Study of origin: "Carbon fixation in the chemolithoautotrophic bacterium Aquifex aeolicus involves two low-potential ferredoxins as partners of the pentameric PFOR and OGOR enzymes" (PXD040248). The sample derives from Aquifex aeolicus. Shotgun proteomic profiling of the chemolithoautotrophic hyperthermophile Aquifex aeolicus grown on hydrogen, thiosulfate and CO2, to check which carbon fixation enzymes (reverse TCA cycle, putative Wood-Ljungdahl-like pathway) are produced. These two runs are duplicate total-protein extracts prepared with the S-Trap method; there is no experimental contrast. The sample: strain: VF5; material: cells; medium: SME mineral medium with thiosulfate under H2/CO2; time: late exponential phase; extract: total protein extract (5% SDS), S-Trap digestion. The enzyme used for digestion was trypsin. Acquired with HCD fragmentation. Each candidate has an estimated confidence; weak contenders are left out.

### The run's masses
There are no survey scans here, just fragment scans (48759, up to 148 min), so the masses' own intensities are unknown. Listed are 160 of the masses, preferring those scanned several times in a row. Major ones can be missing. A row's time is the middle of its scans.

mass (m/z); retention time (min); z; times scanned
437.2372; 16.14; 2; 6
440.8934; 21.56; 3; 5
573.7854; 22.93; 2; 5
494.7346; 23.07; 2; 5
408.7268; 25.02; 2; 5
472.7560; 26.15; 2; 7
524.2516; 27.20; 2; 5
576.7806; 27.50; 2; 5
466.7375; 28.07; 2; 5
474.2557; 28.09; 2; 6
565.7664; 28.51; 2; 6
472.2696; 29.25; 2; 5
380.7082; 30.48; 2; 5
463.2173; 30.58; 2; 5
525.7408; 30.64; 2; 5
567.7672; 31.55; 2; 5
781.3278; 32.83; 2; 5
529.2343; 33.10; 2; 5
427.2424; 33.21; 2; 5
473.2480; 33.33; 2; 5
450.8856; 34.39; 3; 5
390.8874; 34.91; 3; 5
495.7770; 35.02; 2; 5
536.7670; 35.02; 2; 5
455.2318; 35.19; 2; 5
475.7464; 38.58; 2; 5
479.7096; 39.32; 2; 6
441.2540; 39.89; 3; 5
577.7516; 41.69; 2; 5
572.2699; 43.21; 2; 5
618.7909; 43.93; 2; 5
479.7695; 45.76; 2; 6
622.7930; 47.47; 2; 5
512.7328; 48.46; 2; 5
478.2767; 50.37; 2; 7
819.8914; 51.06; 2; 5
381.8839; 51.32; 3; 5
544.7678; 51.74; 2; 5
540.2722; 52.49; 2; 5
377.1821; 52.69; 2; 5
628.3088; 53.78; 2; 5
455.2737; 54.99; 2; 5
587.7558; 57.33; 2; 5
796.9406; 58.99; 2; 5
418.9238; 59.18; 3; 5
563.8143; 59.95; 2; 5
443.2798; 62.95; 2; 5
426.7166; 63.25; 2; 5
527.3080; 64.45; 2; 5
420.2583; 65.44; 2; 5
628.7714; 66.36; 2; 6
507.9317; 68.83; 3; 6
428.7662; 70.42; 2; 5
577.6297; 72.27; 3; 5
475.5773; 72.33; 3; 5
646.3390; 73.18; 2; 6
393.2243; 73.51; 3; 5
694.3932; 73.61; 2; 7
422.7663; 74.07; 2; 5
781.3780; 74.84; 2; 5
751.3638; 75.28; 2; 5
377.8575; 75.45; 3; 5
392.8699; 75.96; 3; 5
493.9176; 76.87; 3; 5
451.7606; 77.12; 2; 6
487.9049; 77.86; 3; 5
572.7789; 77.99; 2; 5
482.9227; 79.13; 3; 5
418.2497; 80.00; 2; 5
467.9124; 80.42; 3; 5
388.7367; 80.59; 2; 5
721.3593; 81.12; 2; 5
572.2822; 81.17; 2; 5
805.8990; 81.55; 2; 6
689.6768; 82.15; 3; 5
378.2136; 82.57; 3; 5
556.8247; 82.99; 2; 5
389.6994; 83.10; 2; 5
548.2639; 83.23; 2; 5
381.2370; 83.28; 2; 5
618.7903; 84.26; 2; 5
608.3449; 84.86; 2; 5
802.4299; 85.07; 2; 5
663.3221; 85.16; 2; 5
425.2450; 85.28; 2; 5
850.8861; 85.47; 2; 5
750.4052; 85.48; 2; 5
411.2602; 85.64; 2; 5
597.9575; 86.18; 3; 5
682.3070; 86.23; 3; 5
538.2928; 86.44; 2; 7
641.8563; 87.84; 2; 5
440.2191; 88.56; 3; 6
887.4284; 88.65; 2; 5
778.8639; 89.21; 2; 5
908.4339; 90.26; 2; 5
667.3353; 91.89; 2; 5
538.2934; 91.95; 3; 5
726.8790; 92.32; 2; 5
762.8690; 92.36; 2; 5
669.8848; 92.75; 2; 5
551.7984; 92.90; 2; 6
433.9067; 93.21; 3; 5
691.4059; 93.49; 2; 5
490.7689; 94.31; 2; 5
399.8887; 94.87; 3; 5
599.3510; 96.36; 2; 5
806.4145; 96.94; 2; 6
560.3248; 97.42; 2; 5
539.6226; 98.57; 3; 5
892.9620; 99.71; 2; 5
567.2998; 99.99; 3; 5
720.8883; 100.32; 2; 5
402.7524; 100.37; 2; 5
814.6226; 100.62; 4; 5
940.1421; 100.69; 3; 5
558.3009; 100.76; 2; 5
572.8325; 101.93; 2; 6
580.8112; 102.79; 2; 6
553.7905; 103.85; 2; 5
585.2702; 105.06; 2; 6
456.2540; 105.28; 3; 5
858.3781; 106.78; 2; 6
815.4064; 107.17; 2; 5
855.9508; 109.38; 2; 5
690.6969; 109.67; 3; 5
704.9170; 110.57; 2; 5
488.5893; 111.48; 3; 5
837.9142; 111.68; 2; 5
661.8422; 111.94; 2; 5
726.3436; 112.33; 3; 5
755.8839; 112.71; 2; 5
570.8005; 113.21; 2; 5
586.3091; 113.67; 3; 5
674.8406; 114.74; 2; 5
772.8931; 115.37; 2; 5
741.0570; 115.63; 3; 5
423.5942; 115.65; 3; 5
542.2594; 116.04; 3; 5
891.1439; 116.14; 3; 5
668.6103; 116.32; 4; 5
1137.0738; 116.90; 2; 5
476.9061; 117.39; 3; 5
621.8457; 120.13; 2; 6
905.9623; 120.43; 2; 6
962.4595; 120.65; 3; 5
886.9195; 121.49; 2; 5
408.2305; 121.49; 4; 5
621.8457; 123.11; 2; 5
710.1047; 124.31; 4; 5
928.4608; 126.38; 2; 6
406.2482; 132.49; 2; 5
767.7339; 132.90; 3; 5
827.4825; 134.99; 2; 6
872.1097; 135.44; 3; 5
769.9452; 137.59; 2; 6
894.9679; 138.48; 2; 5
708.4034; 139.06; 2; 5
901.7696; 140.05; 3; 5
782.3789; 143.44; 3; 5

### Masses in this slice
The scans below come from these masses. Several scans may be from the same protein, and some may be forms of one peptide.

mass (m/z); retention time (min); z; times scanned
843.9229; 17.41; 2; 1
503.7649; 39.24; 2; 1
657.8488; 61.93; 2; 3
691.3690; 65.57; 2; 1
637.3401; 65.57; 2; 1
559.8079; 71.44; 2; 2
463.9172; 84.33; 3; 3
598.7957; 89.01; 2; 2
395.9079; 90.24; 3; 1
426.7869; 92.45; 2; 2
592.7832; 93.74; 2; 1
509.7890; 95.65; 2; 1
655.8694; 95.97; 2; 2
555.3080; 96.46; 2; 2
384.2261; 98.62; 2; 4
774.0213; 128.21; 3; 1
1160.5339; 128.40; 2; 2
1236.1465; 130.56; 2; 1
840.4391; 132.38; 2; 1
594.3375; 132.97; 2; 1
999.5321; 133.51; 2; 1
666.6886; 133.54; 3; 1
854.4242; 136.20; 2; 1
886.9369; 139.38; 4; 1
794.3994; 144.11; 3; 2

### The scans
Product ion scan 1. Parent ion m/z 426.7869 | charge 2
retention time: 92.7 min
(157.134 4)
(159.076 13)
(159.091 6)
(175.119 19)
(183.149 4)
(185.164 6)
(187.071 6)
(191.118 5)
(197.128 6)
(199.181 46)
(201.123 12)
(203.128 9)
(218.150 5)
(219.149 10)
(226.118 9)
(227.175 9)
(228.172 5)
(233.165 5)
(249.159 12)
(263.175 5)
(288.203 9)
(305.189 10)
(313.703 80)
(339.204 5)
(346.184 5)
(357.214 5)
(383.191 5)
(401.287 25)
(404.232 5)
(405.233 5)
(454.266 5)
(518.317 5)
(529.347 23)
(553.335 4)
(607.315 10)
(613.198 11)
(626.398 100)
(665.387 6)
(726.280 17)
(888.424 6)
Peak labels:
175.119,y(1)
288.203,y(2)
401.287,y(3)
529.347,y(4)
626.398,y(5)
313.703,y(5)^2+
227.175,b(2)
305.189,y(5)-NH3^2+
199.181,a(2)
226.118,internal-PQ
339.204,internal-LPQ
Peptide: LLPQILR - 98%
From: Transporter (Major facilitator family) (mffT2, O67276)

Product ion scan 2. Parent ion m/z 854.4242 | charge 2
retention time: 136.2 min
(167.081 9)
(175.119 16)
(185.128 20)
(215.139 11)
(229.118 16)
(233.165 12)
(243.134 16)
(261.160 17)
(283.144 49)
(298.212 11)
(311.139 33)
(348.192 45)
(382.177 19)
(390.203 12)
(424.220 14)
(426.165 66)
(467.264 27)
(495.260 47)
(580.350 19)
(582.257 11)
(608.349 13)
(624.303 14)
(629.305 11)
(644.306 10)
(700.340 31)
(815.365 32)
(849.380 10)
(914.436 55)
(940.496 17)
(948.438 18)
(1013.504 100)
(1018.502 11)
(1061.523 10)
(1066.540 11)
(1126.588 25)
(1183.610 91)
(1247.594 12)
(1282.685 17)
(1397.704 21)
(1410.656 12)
Peak labels:
175.119,y(1)
629.305,y(5)
700.340,y(6)
815.365,y(7)
914.436,y(8)
1013.504,y(9)
1126.588,y(10)
1183.610,y(11)
1282.685,y(12)
1397.704,y(13)
311.139,b(2)
426.165,b(3)
582.257,b(5)
1061.523,b(10)-H2O
283.144,a(2)
Peptide: FYDVGIVVDASGFYR - 99%
From: Uncharacterized protein (aq_1630, O67552)

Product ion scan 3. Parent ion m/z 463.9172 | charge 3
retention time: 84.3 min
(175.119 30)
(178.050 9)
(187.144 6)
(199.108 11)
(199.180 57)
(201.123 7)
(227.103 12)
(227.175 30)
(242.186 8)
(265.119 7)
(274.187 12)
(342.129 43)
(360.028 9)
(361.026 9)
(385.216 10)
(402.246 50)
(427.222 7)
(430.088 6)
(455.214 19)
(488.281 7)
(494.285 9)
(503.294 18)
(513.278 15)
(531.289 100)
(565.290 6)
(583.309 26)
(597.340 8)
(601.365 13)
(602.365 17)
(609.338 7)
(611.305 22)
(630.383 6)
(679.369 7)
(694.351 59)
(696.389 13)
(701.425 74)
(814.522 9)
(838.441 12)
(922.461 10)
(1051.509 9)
Peak labels:
175.119,y(1)
274.187,y(2)
402.246,y(3)
531.289,y(4)
694.351,y(5)
922.461,y(7)
1051.509,y(8)
242.186,b(2)
583.309,b(5)
696.389,b(6)
385.216,y(3)-NH3
513.278,y(4)-H2O
679.369,b(6)-NH3
199.108,internal-PE-CO
227.103,internal-PE
342.129,internal-PED
455.214,internal-PEDL
Peptide: IKPEDLYEQVR - 99%
From: Heterodisulfide reductase (hdrD, O67093)

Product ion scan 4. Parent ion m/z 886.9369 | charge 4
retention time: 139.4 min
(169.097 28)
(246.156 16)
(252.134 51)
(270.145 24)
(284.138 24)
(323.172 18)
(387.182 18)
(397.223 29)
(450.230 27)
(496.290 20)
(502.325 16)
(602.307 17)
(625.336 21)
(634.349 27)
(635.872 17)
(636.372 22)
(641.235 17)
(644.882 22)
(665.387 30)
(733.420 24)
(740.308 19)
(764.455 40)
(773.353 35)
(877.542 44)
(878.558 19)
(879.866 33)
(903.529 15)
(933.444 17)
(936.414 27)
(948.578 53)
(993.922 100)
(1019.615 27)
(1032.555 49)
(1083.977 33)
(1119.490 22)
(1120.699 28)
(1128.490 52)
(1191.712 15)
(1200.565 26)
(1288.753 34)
Peak labels:
502.325,y(4)
665.387,y(5)
764.455,y(6)
877.542,y(7)
948.578,y(8)
1019.615,y(9)
1191.712,y(11)
1288.753,y(12)
644.882,y(12)^2+
1032.555,y(19)^2+
602.307,b(5)
879.866,b(15)^2+
936.414,b(16)^2+
993.922,b(17)^2+
1128.490,b(20)^2+
635.872,y(12)-H2O^2+
636.372,y(12)-NH3^2+
1083.977,b(19)-H2O^2+
1119.490,b(20)-H2O^2+
169.097,internal-AP
252.134,internal-PTA-H2O
270.145,internal-PTA
Peptide: IDHHVGGEFYGMHDYIDPTAPATAALVYEIIK with an M+1 precursor - 90%
From: Uncharacterized protein (aq_1630, O67552)

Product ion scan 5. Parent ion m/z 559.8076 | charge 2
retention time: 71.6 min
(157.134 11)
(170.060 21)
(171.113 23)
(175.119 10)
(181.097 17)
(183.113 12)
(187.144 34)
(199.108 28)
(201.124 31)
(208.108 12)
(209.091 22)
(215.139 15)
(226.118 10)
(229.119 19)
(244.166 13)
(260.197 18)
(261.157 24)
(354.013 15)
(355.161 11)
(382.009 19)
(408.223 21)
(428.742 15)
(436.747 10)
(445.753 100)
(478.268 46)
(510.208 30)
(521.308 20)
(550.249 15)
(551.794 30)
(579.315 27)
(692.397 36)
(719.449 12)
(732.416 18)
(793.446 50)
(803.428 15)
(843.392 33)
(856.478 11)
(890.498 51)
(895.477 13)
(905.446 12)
Peak labels:
478.268,y(4)
579.315,y(5)
692.397,y(6)
793.446,y(7)
890.498,y(8)
445.753,y(8)^2+
229.119,b(2)
436.747,y(8)-H2O^2+
201.124,a(2)
Peptide: IDPTLTPAYK - 99%
From: Heterodisulfide reductase (hdrD, O67093)

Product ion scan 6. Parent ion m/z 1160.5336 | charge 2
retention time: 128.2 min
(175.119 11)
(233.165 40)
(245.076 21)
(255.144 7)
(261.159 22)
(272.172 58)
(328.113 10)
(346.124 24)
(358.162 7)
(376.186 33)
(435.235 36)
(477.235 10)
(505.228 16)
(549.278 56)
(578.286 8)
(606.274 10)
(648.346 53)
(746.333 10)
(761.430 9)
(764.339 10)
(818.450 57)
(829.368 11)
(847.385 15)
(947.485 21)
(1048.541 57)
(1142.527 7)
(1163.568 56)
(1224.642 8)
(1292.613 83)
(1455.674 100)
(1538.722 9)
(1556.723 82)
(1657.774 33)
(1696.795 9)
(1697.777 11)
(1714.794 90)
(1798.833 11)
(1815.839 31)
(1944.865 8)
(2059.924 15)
Peak labels:
175.119,y(1)
272.172,y(2)
435.235,y(3)
549.278,y(4)
648.346,y(5)
761.430,y(6)
818.450,y(7)
947.485,y(8)
1048.541,y(9)
1163.568,y(10)
1292.613,y(11)
1455.674,y(12)
1556.723,y(13)
1657.774,y(14)
1714.794,y(15)
1815.839,y(16)
1944.865,y(17)
2059.924,y(18)
261.159,b(2)
376.186,b(3)
505.228,b(4)
606.274,b(5)
764.339,b(7)
255.144,y(2)-NH3
1538.722,y(13)-H2O
1696.795,y(15)-H2O
1697.777,y(15)-NH3
746.333,b(7)-H2O
847.385,b(8)-H2O
233.165,a(2)
477.235,a(4)
578.286,a(5)
245.076,internal-DE
328.113,internal-DET-H2O
346.124,internal-DET
358.162,internal-LDE
Peptide: FLDETGTTYEDTEGLVNYPR - 99%
From: Uncharacterized protein (aq_1630, O67552)

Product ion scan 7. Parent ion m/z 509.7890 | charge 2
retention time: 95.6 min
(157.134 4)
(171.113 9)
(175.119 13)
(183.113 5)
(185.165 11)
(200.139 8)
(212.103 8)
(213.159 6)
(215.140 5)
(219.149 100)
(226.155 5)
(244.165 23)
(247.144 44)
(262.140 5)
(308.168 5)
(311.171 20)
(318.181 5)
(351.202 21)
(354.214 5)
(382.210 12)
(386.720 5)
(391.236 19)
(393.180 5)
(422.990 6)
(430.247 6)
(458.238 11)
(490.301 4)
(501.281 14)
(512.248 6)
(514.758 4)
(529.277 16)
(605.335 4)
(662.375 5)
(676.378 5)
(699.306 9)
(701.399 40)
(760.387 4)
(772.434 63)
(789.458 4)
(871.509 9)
Peak labels:
244.165,y(2)
391.236,y(3)
490.301,y(4)
701.399,y(6)
351.202,y(6)^2+
772.434,y(7)
386.720,y(7)^2+
871.509,y(8)
247.144,b(2)
318.181,b(3)
529.277,b(5)
226.155,y(2)-H2O
512.248,b(5)-NH3
219.149,a(2)
501.281,precursor-NH3^2+
171.113,internal-VA
212.103,internal-PN
311.171,internal-PNV
382.210,internal-VAPN
458.238,internal-PNVF
Peptide: FVAPNVFPK - 99%
From: Heterodisulfide reductase (hdrD, O67093)

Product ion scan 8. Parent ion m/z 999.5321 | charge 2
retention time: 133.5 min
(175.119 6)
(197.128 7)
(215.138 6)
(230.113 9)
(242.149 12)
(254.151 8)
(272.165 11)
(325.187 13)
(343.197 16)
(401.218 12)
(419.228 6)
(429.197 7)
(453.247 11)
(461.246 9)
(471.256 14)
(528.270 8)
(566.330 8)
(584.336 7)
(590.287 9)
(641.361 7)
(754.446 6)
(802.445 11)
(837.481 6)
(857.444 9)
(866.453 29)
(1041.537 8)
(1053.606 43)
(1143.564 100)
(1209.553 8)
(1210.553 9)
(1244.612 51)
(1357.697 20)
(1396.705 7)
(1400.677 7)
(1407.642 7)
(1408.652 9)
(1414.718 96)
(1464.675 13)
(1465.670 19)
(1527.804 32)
Peak labels:
175.119,y(1)
461.246,y(4)
590.287,y(5)
802.445,y(7)
1143.564,y(10)
1244.612,y(11)
1357.697,y(12)
1414.718,y(13)
1527.804,y(14)
242.149,b(3)
343.197,b(4)
471.256,b(5)
584.336,b(6)
641.361,b(7)
754.446,b(8)
1396.705,y(13)-H2O
325.187,b(4)-H2O
453.247,b(5)-H2O
566.330,b(6)-H2O
837.481,b(9)-H2O
197.128,internal-LT-H2O
215.138,internal-LT
230.113,internal-TQ
Peptide: GALTQIGLTPEDLVEATNR - 99%
From: Heterodisulfide reductase (hdrD, O67093)

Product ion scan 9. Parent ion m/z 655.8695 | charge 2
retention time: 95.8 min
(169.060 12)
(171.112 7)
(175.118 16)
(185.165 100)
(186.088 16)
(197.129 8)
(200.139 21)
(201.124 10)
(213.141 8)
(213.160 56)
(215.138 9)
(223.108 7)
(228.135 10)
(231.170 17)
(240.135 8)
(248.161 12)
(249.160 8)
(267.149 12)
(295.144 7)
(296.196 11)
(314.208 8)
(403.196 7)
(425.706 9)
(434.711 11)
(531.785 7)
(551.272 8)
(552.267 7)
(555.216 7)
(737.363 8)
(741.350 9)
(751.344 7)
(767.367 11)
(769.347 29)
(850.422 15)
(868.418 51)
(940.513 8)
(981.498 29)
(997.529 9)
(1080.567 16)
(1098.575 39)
Peak labels: -
Peptide: unidentified

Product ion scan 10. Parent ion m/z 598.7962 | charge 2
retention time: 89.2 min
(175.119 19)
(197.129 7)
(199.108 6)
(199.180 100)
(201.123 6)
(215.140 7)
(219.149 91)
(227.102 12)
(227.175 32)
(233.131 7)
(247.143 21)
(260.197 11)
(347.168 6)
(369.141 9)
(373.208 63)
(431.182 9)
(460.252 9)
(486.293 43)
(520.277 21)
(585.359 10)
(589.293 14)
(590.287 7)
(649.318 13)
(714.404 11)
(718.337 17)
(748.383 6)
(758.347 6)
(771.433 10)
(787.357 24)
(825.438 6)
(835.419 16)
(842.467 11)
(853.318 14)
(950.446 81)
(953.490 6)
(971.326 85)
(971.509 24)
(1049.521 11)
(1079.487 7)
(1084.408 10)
Peak labels:
373.208,y(3)
520.277,y(4)
649.318,y(5)
748.383,y(6)
835.419,y(7)
950.446,y(8)
1049.521,y(9)
247.143,b(2)
219.149,a(2)
590.287,precursor-NH3^2+
Peptide: FVDSVEFPEK - 99%
From: Heterodisulfide reductase (hdrD, O67093)
Looks chimeric with: LLEQEVPEIK/2 at m/z 599.34, with b(2) 227.175, y(2) 260.197, y(4) 486.293, y(5) 585.359, y(6) 714.404, y(7) 842.467, y(8) 971.509

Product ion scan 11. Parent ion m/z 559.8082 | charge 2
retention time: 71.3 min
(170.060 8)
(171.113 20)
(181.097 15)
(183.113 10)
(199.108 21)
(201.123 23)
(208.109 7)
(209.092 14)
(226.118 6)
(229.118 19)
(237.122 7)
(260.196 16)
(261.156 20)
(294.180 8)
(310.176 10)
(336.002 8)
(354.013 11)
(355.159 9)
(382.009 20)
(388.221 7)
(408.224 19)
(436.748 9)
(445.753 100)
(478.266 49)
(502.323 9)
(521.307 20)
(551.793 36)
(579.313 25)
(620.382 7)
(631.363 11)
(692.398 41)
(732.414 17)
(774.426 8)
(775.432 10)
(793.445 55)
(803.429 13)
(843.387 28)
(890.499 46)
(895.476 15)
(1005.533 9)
Same precursor as scan 5 and at about the same time. Recurring here: scan 5's b(2), y(4), y(5), y(6), y(7), y(8) and y(8)^2+.
Peak labels:
310.176,y(2)
478.266,y(4)
579.313,y(5)
692.398,y(6)
793.445,y(7)
890.499,y(8)
445.753,y(8)^2+
1005.533,y(9)
229.118,b(2)
775.432,y(7)-H2O
388.221,y(7)-H2O^2+
436.748,y(8)-H2O^2+
201.123,a(2)
171.113,internal-PT-CO
181.097,internal-PT-H2O
199.108,internal-PT
Peptide: IDPTLTPAYK - 99%
From: Heterodisulfide reductase (hdrD, O67093)
Looks chimeric with: QPYTEIEIK/2 at m/z 560.80, with b(2) 226.118, y(2) 260.196, y(4) 502.323, y(5) 631.363, y(6) 732.414, y(7) 895.476

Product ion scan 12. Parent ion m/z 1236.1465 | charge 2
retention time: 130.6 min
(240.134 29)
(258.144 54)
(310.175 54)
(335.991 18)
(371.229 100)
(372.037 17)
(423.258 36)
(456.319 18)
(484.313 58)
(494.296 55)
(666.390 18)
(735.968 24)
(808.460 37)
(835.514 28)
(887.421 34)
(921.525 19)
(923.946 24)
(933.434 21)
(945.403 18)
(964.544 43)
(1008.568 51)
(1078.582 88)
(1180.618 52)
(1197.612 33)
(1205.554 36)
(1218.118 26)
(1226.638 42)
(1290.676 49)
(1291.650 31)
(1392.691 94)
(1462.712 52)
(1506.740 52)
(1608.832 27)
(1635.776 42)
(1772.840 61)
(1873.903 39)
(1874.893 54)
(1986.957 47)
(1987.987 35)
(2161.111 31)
Peak labels:
310.175,y(2)
423.258,y(3)
494.296,y(4)
808.460,y(8)
921.525,y(9)
1008.568,y(10)
1180.618,y(12)
1392.691,y(14)
1506.740,y(15)
1635.776,y(16)
1772.840,y(17)
1873.903,y(18)
1986.957,y(19)
258.144,b(3)
371.229,b(4)
484.313,b(5)
835.514,b(8)
964.544,b(9)
1078.582,b(10)
1290.676,b(12)
1462.712,b(14)
2161.111,b(22)
240.134,b(3)-H2O
923.946,b(19)-NH3^2+
456.319,a(5)
1226.638,precursor-H2O^2+
1874.893,y(18) M+1
Peptide: GSILILTHENPDGDSLGSGLALYK with an M+1 precursor - 99%
From: Uncharacterized protein (aq_1630, O67552)

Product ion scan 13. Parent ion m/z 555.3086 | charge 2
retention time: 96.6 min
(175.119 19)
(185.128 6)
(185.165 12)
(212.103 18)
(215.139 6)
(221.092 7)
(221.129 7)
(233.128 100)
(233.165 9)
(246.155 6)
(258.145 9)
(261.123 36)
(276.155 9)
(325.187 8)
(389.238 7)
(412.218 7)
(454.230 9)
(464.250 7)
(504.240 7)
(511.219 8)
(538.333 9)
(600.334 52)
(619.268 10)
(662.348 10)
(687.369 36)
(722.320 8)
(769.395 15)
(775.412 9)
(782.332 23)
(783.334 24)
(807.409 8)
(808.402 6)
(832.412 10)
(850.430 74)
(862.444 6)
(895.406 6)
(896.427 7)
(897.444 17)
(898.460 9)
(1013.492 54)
Peak labels:
175.119,y(1)
769.395,y(6)
897.444,y(7)
185.165,a(2)
Peptide: VLQGINYFR - 90%
From: Probable protein adenylyltransferase aq_aa38 (aq_aa38, O66426)

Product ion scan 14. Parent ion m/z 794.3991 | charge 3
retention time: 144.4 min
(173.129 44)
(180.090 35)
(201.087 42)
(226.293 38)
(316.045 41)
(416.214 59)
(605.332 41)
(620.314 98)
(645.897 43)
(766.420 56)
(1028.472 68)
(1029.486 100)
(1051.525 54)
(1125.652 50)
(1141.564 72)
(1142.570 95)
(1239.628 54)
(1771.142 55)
Peak labels:
416.214,y(4)
1142.570,y(11)
1239.628,y(12)
620.314,y(12)^2+
1028.472,b(9)
1141.564,b(10)
Peptide: DGVPHFLDFLPGVEDVINPDGK with an M+1 precursor - 60%
From: Uncharacterized protein (aq_1630, O67552), if the peptide is right

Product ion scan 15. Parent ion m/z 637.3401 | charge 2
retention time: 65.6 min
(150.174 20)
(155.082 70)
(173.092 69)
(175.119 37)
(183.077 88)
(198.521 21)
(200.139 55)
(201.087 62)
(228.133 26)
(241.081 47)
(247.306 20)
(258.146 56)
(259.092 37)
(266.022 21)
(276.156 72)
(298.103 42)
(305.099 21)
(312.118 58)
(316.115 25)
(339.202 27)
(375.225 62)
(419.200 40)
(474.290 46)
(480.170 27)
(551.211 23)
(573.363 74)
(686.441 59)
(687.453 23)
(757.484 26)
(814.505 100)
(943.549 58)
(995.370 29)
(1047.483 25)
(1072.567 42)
Peak labels:
276.156,y(2)
375.225,y(3)
474.290,y(4)
573.363,y(5)
686.441,y(6)
757.484,y(7)
814.505,y(8)
943.549,y(9)
201.087,b(2)
258.146,y(2)-H2O
183.077,b(2)-H2O
312.118,b(3)-H2O
173.092,a(2)
241.081,internal-EE-H2O
259.092,internal-EE
298.103,internal-EEG-H2O
316.115,internal-EEG
Peptide: EAEEGAIVVVEK with an M+1 precursor - 99%
From: Probable protein adenylyltransferase aq_aa38 (aq_aa38, O66426)

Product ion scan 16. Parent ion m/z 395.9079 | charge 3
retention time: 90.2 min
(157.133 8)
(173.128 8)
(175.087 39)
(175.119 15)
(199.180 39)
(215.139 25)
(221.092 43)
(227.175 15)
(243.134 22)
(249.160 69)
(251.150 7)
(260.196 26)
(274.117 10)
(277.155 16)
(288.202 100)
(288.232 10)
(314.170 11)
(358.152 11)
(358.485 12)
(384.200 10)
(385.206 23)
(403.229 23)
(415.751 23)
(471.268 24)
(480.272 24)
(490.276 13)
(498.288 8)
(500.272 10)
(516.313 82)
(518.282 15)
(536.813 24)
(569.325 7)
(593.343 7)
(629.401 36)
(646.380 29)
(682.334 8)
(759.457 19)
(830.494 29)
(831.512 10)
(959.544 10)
Peak labels:
260.196,y(2)
518.282,y(4)
646.380,y(5)
759.457,y(6)
830.494,y(7)
415.751,y(7)^2+
959.544,y(8)
480.272,y(8)^2+
536.813,y(9)^2+
227.175,b(2)
500.272,y(4)-H2O
471.268,y(8)-H2O^2+
199.180,a(2)
314.170,internal-LEA
Peptide: LLEAIKEELK - 99%
From: Uncharacterized protein (aq_1630, O67552)

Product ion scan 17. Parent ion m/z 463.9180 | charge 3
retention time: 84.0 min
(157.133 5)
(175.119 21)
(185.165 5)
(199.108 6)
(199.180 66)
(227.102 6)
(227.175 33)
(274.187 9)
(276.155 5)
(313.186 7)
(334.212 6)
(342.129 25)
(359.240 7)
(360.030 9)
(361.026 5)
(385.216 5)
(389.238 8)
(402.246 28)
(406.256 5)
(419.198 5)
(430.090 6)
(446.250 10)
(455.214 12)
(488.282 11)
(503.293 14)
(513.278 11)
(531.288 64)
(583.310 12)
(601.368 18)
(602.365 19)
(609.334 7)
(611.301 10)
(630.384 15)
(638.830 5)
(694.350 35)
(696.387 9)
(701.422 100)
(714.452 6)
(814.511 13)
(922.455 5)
The same precursor as scan 3 and at about the same time. Recurring here: scan 3's b(5), b(6), y(1), y(2), y(3), y(4), y(5) and y(7).
Peak labels:
175.119,y(1)
274.187,y(2)
402.246,y(3)
531.288,y(4)
694.350,y(5)
922.455,y(7)
638.830,y(10)^2+
583.310,b(5)
696.387,b(6)
385.216,y(3)-NH3
513.278,y(4)-H2O
342.129,internal-PED
455.214,internal-PEDL
Peptide: IKPEDLYEQVR - 99%
From: Heterodisulfide reductase (hdrD, O67093)

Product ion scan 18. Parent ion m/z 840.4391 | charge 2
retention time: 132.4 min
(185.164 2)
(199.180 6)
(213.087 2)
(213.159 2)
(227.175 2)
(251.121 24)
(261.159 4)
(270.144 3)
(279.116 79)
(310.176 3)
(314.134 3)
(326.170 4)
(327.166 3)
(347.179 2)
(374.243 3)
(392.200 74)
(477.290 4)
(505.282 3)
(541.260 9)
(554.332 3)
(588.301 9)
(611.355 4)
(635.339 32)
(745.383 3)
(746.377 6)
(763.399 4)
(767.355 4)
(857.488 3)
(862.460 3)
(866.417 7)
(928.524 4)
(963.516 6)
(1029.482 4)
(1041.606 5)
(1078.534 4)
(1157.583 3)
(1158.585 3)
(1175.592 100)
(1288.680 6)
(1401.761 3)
Peak labels: -
Peptide: unassigned
Several fragments fit a peptide of similar m/z: EAPTQILAFVGPPGVGK/2 at m/z 840.97, with y(6) 554.332, y(7) 611.355, y(9) 857.488, y(10) 928.524, y(11) 1041.606

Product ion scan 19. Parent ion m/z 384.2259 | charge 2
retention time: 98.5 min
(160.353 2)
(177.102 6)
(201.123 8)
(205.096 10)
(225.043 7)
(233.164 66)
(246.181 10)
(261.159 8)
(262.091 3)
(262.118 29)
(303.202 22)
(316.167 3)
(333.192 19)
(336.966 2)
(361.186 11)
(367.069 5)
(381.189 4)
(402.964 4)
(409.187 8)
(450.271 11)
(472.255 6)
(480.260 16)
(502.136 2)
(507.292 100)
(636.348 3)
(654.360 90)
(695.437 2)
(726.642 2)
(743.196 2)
Peak labels:
246.181,y(2)
303.202,y(3)
450.271,y(4)
507.292,y(5)
654.360,y(6)
261.159,b(2)
233.164,a(2)
177.102,internal-FG-CO
205.096,internal-FG
262.118,internal-GFG
361.186,internal-GFGV
409.187,internal-FGFG
Peptide: LFGFGVK - 99%
From: Heterodisulfide reductase (hdrD, O67093)

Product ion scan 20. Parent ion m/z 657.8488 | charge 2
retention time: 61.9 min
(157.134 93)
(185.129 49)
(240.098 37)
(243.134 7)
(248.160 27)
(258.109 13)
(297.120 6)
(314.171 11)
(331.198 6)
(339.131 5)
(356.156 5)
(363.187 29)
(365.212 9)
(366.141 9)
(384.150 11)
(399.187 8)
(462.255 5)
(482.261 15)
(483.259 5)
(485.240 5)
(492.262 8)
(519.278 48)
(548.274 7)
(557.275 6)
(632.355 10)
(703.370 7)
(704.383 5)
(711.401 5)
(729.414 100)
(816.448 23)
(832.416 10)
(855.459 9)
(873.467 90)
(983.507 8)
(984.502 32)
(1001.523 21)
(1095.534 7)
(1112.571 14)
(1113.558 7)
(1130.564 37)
Peak labels:
248.160,y(2)
363.187,y(3)
462.255,y(4)
519.278,y(5)
632.355,y(6)
729.414,y(7)
365.212,y(7)^2+
816.448,y(8)
873.467,y(9)
1001.523,y(10)
1130.564,y(11)
185.129,b(2)
314.171,b(3)
711.401,y(7)-H2O
855.459,y(9)-H2O
983.507,y(10)-H2O
984.502,y(10)-NH3
492.262,y(10)-H2O^2+
557.275,y(11)-NH3^2+
157.134,a(2)
240.098,internal-EQ-H2O
243.134,internal-IE
258.109,internal-EQ
482.261,internal-PLGVD
Peptide: AIEQGSPLGVDTK - 99%
From: Heterodisulfide reductase (hdrD, O67093)

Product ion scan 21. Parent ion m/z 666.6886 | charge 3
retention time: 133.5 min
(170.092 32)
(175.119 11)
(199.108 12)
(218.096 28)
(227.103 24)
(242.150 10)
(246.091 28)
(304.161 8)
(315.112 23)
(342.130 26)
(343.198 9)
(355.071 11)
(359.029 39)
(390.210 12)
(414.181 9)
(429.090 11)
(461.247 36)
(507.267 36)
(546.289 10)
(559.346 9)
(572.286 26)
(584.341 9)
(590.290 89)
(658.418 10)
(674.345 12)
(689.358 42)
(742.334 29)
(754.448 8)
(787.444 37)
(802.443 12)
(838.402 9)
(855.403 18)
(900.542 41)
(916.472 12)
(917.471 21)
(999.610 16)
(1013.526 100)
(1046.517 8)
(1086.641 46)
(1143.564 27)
Same neutral mass as scan 8, at another charge and at about the same time. Shared peaks include scan 8's b(4), b(6), b(8), y(1), y(4), y(5), y(7) and y(10).
Peak labels:
175.119,y(1)
390.210,y(3)
461.247,y(4)
590.290,y(5)
689.358,y(6)
802.443,y(7)
917.471,y(8)
1046.517,y(9)
1143.564,y(10)
572.286,y(10)^2+
242.150,b(3)
343.198,b(4)
584.341,b(6)
754.448,b(8)
342.130,internal-PED
Peptide: GALTQIGLTPEDLVEATNR - 99%
From: Heterodisulfide reductase (hdrD, O67093)

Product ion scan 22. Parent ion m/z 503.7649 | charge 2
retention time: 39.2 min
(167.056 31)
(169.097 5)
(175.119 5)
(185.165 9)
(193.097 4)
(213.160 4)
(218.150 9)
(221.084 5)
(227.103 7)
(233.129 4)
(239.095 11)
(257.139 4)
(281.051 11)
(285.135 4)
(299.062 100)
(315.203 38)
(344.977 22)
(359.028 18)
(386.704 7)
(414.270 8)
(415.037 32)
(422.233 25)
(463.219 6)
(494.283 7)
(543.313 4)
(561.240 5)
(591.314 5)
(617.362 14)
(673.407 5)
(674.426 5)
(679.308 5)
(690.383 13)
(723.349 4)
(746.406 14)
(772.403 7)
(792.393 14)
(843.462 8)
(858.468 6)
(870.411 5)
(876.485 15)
Peak labels:
218.150,y(2)
617.362,y(7)
746.406,y(8)
843.462,y(9)
422.233,y(9)^2+
233.129,a(2)
Peptide: YPESVAAAAK - 90%
From: Heterodisulfide reductase (hdrD, O67093)

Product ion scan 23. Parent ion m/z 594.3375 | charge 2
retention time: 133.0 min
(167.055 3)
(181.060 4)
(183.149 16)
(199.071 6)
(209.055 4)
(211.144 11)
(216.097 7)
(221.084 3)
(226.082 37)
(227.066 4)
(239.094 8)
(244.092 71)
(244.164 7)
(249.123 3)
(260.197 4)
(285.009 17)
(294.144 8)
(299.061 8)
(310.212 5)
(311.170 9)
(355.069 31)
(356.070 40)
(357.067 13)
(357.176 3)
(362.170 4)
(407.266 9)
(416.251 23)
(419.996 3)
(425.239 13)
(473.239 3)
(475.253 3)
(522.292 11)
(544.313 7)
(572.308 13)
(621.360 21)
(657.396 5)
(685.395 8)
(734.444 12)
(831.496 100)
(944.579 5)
Peak labels:
260.197,y(2)
407.266,y(3)
522.292,y(4)
621.360,y(5)
734.444,y(6)
831.496,y(7)
416.251,y(7)^2+
944.579,y(8)
244.092,b(2)
357.176,b(3)
226.082,b(2)-H2O
227.066,b(2)-NH3
216.097,a(2)
183.149,internal-IP-CO
211.144,internal-IP
310.212,internal-PIV
362.170,internal-VDF
425.239,internal-PIVD
475.253,internal-IVDF
572.308,internal-PIVDF
685.395,internal-PIVDFL
Peptide: ENIPIVDFLK - 99%
From: Uncharacterized protein (aq_1630, O67552)

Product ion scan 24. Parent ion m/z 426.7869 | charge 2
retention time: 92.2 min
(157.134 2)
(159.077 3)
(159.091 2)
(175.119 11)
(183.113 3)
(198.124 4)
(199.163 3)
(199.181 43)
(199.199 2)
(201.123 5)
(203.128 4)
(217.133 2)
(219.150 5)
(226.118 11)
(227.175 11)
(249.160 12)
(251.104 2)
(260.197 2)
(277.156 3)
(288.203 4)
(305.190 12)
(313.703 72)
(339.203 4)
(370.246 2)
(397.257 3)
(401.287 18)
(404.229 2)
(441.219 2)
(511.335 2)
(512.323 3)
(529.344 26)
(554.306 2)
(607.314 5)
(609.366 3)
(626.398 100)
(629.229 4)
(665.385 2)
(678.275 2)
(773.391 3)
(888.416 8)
The same precursor as scan 1. Shared peaks include scan 1's b(2), y(1), y(2), y(3), y(4), y(5) and y(5)^2+.
Peak labels:
175.119,y(1)
288.203,y(2)
401.287,y(3)
529.344,y(4)
626.398,y(5)
313.703,y(5)^2+
370.246,y(6)^2+
227.175,b(2)
511.335,y(4)-H2O
512.323,y(4)-NH3
609.366,y(5)-NH3
305.190,y(5)-NH3^2+
199.181,a(2)
198.124,internal-PQ-CO
226.118,internal-PQ
339.203,internal-LPQ
Peptide: LLPQILR - 99%
From: Transporter (Major facilitator family) (mffT2, O67276)

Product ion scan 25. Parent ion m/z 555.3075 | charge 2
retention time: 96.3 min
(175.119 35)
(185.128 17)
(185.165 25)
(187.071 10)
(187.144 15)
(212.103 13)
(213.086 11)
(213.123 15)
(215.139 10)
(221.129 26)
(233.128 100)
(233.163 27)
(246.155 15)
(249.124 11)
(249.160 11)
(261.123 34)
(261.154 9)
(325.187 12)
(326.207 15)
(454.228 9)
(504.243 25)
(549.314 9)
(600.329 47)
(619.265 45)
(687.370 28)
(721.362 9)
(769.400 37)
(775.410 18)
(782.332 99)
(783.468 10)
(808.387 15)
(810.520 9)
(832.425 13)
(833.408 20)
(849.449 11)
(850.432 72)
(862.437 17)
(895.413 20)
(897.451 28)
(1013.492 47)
Same precursor as scan 13 and at about the same time. The peaks in common include scan 13's y(1), y(6) and y(7).
Peak labels:
175.119,y(1)
769.400,y(6)
897.451,y(7)
185.165,a(2)
Peptide: VLQGINYFR - 90%
From: Probable protein adenylyltransferase aq_aa38 (aq_aa38, O66426)

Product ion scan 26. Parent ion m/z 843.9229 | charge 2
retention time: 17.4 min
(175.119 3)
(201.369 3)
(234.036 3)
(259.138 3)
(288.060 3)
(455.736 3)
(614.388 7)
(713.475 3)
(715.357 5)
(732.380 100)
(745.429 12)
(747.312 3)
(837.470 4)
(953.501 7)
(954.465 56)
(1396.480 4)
Peak labels: -
Peptide: unknown

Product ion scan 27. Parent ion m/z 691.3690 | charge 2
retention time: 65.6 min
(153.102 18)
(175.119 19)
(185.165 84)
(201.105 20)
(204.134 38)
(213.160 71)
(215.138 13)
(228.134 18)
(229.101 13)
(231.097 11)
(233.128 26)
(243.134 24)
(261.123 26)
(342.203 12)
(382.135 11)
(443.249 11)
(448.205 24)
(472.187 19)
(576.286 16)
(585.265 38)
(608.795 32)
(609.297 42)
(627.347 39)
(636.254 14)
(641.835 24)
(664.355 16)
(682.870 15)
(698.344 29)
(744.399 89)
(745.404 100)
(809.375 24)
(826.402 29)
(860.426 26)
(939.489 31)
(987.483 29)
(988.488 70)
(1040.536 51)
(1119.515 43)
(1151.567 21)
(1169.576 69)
Peak labels:
204.134,y(2)
448.205,y(4)
585.265,y(5)
698.344,y(6)
826.402,y(7)
939.489,y(8)
1040.536,y(9)
1169.576,y(10)
641.835,y(11)^2+
213.160,b(2)
342.203,b(3)
443.249,b(4)
809.375,y(7)-NH3
1151.567,y(10)-H2O
576.286,y(10)-H2O^2+
185.165,a(2)
215.138,internal-TL
231.097,internal-ET
243.134,internal-LE
382.135,internal-HED
Peptide: VLETLQLHEDGK - 99%
From: Uncharacterized protein (aq_1630, O67552)

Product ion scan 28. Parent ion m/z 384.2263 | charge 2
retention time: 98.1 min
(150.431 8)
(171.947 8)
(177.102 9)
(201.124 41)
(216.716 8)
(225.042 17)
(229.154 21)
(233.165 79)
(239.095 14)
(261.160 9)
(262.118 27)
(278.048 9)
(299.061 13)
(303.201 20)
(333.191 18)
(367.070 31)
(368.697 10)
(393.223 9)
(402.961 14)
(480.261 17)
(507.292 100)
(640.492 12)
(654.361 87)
Same precursor as scan 19 and at about the same time. Recurring here: scan 19's b(2), y(3), y(5) and y(6).
Peak labels:
303.201,y(3)
507.292,y(5)
654.361,y(6)
261.160,b(2)
229.154,y(2)-NH3
233.165,a(2)
262.118,internal-GFG
Peptide: LFGFGVK - 95%
From: Heterodisulfide reductase (hdrD, O67093)

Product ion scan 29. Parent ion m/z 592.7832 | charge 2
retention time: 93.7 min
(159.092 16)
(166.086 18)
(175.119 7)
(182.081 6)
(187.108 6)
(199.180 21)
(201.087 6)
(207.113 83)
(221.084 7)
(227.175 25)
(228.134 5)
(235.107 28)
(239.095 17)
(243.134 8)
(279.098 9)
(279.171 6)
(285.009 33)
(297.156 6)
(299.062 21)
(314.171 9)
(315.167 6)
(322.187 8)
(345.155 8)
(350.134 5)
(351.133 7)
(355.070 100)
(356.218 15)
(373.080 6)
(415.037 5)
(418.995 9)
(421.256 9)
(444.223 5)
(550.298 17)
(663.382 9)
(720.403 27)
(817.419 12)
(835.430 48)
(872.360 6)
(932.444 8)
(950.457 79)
Peak labels: -
Peptide: no confident match

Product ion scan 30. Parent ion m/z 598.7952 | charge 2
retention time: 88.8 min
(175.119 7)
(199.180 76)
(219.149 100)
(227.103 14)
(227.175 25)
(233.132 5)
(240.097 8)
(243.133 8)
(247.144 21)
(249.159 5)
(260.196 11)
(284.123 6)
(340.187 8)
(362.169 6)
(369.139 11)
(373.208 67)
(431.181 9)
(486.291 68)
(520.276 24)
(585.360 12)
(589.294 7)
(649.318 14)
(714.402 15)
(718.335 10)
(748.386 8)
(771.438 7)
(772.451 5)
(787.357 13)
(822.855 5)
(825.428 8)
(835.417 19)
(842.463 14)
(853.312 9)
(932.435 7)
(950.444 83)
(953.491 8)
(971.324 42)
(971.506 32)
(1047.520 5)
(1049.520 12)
The same precursor as scan 10 and at about the same time. Shared peaks include scan 10's b(2), y(3), y(4), y(5), y(6), y(7), y(8) and y(9).
Peak labels:
373.208,y(3)
520.276,y(4)
649.318,y(5)
748.386,y(6)
835.417,y(7)
950.444,y(8)
1049.520,y(9)
247.144,b(2)
362.169,b(3)
932.435,y(8)-H2O
219.149,a(2)
227.103,internal-PE
Peptide: FVDSVEFPEK - 99%
From: Heterodisulfide reductase (hdrD, O67093)
Looks chimeric with: LLEQEVPEIK/2 at m/z 599.34, with b(2) 227.175, y(2) 260.196, y(4) 486.291, y(5) 585.360, y(6) 714.402, y(7) 842.463, y(8) 971.506

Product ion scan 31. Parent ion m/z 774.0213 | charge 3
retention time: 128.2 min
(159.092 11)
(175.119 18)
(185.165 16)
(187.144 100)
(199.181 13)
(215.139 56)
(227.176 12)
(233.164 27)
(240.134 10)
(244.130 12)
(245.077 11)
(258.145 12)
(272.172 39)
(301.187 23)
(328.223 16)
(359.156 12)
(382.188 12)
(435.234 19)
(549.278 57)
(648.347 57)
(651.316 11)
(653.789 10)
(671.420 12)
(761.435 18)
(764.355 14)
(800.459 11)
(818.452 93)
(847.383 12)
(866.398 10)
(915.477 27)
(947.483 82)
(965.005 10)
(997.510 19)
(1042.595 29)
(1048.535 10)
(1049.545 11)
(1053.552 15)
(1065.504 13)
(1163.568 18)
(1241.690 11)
Same neutral mass as scan 6, in a different charge state and at about the same time. The peaks in common include scan 6's y(2), y(3), y(4), y(5), y(6), y(7), y(9) and y(10).
Peak labels:
175.119,y(1)
272.172,y(2)
435.234,y(3)
549.278,y(4)
648.347,y(5)
761.435,y(6)
818.452,y(7)
1048.535,y(9)
1163.568,y(10)
847.383,b(8)-H2O
233.164,a(2)
245.077,internal-DE
1049.545,y(9) M+1
Peptide: FLDETGTTYEDTEGLVNYPR - 90%
From: Uncharacterized protein (aq_1630, O67552)

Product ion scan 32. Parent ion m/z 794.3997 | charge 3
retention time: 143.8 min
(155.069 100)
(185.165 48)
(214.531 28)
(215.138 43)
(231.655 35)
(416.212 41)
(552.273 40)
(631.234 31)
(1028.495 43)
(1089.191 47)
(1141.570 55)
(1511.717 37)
Peak labels:
416.212,y(4)
1028.495,b(9)
1141.570,b(10)
Peptide: DGVPHFLDFLPGVEDVINPDGK with an M+1 precursor - 60%
From: Uncharacterized protein (aq_1630, O67552), if the peptide is right

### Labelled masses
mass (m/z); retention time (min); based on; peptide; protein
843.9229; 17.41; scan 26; unknown; -
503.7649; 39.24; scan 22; YPESVAAAAK; hdrD
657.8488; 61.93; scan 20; AIEQGSPLGVDTK; hdrD
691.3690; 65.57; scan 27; VLETLQLHEDGK; Uncharacterized protein (O67552)
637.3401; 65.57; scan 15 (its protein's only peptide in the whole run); EAEEGAIVVVEK with an M+1 precursor; aq_aa38 (rests on one peptide)
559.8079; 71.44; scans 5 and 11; IDPTLTPAYK; hdrD
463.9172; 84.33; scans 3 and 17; IKPEDLYEQVR; hdrD
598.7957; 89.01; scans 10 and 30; FVDSVEFPEK; hdrD
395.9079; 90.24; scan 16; LLEAIKEELK; Uncharacterized protein (O67552)
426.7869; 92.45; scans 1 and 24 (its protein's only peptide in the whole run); LLPQILR; mffT2 (rests on one peptide)
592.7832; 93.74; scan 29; unknown; -
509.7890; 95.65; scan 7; FVAPNVFPK; hdrD
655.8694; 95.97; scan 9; unknown; -
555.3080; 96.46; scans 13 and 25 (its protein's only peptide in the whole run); VLQGINYFR; aq_aa38 (rests on one peptide)
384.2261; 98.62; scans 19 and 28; LFGFGVK; hdrD
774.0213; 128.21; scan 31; FLDETGTTYEDTEGLVNYPR; Uncharacterized protein (O67552)
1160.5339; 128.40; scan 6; FLDETGTTYEDTEGLVNYPR; Uncharacterized protein (O67552)
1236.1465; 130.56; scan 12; GSILILTHENPDGDSLGSGLALYK with an M+1 precursor; Uncharacterized protein (O67552)
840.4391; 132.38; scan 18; unknown; -
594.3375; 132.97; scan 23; ENIPIVDFLK; Uncharacterized protein (O67552)
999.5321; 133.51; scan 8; GALTQIGLTPEDLVEATNR; hdrD
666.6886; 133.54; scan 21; GALTQIGLTPEDLVEATNR; hdrD
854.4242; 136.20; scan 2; FYDVGIVVDASGFYR; Uncharacterized protein (O67552)
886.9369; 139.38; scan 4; IDHHVGGEFYGMHDYIDPTAPATAALVYEIIK with an M+1 precursor; Uncharacterized protein (O67552)
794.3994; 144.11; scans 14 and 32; DGVPHFLDFLPGVEDVINPDGK with an M+1 precursor (uncertain); Uncharacterized protein (O67552), if the peptide is right

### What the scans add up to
- Scans 2, 4, 6, 12, 16, 23, 27 and 31: 7 peptides of Uncharacterized protein (aq_1630, O67552). These scans cover residues 4-13, 17-40, 77-91, 104-135, 206-217, 227-246 and 310-319 of its 325 residues. Scans 14 and 32 may belong here too.
- Scans 3, 5, 7, 8, 10, 11, 17, 19, 20, 21, 22, 28 and 30: 8 peptides of Heterodisulfide reductase (hdrD, O67093). These scans cover residues 59-68, 89-106, 137-168, 205-214, 278-286 and 347-356 of its 434 residues.
- Scans 13, 15 and 25: 2 peptides of Probable protein adenylyltransferase aq_aa38 (aq_aa38, O66426). These scans cover residues 48-56 and 192-203 of its 320 residues.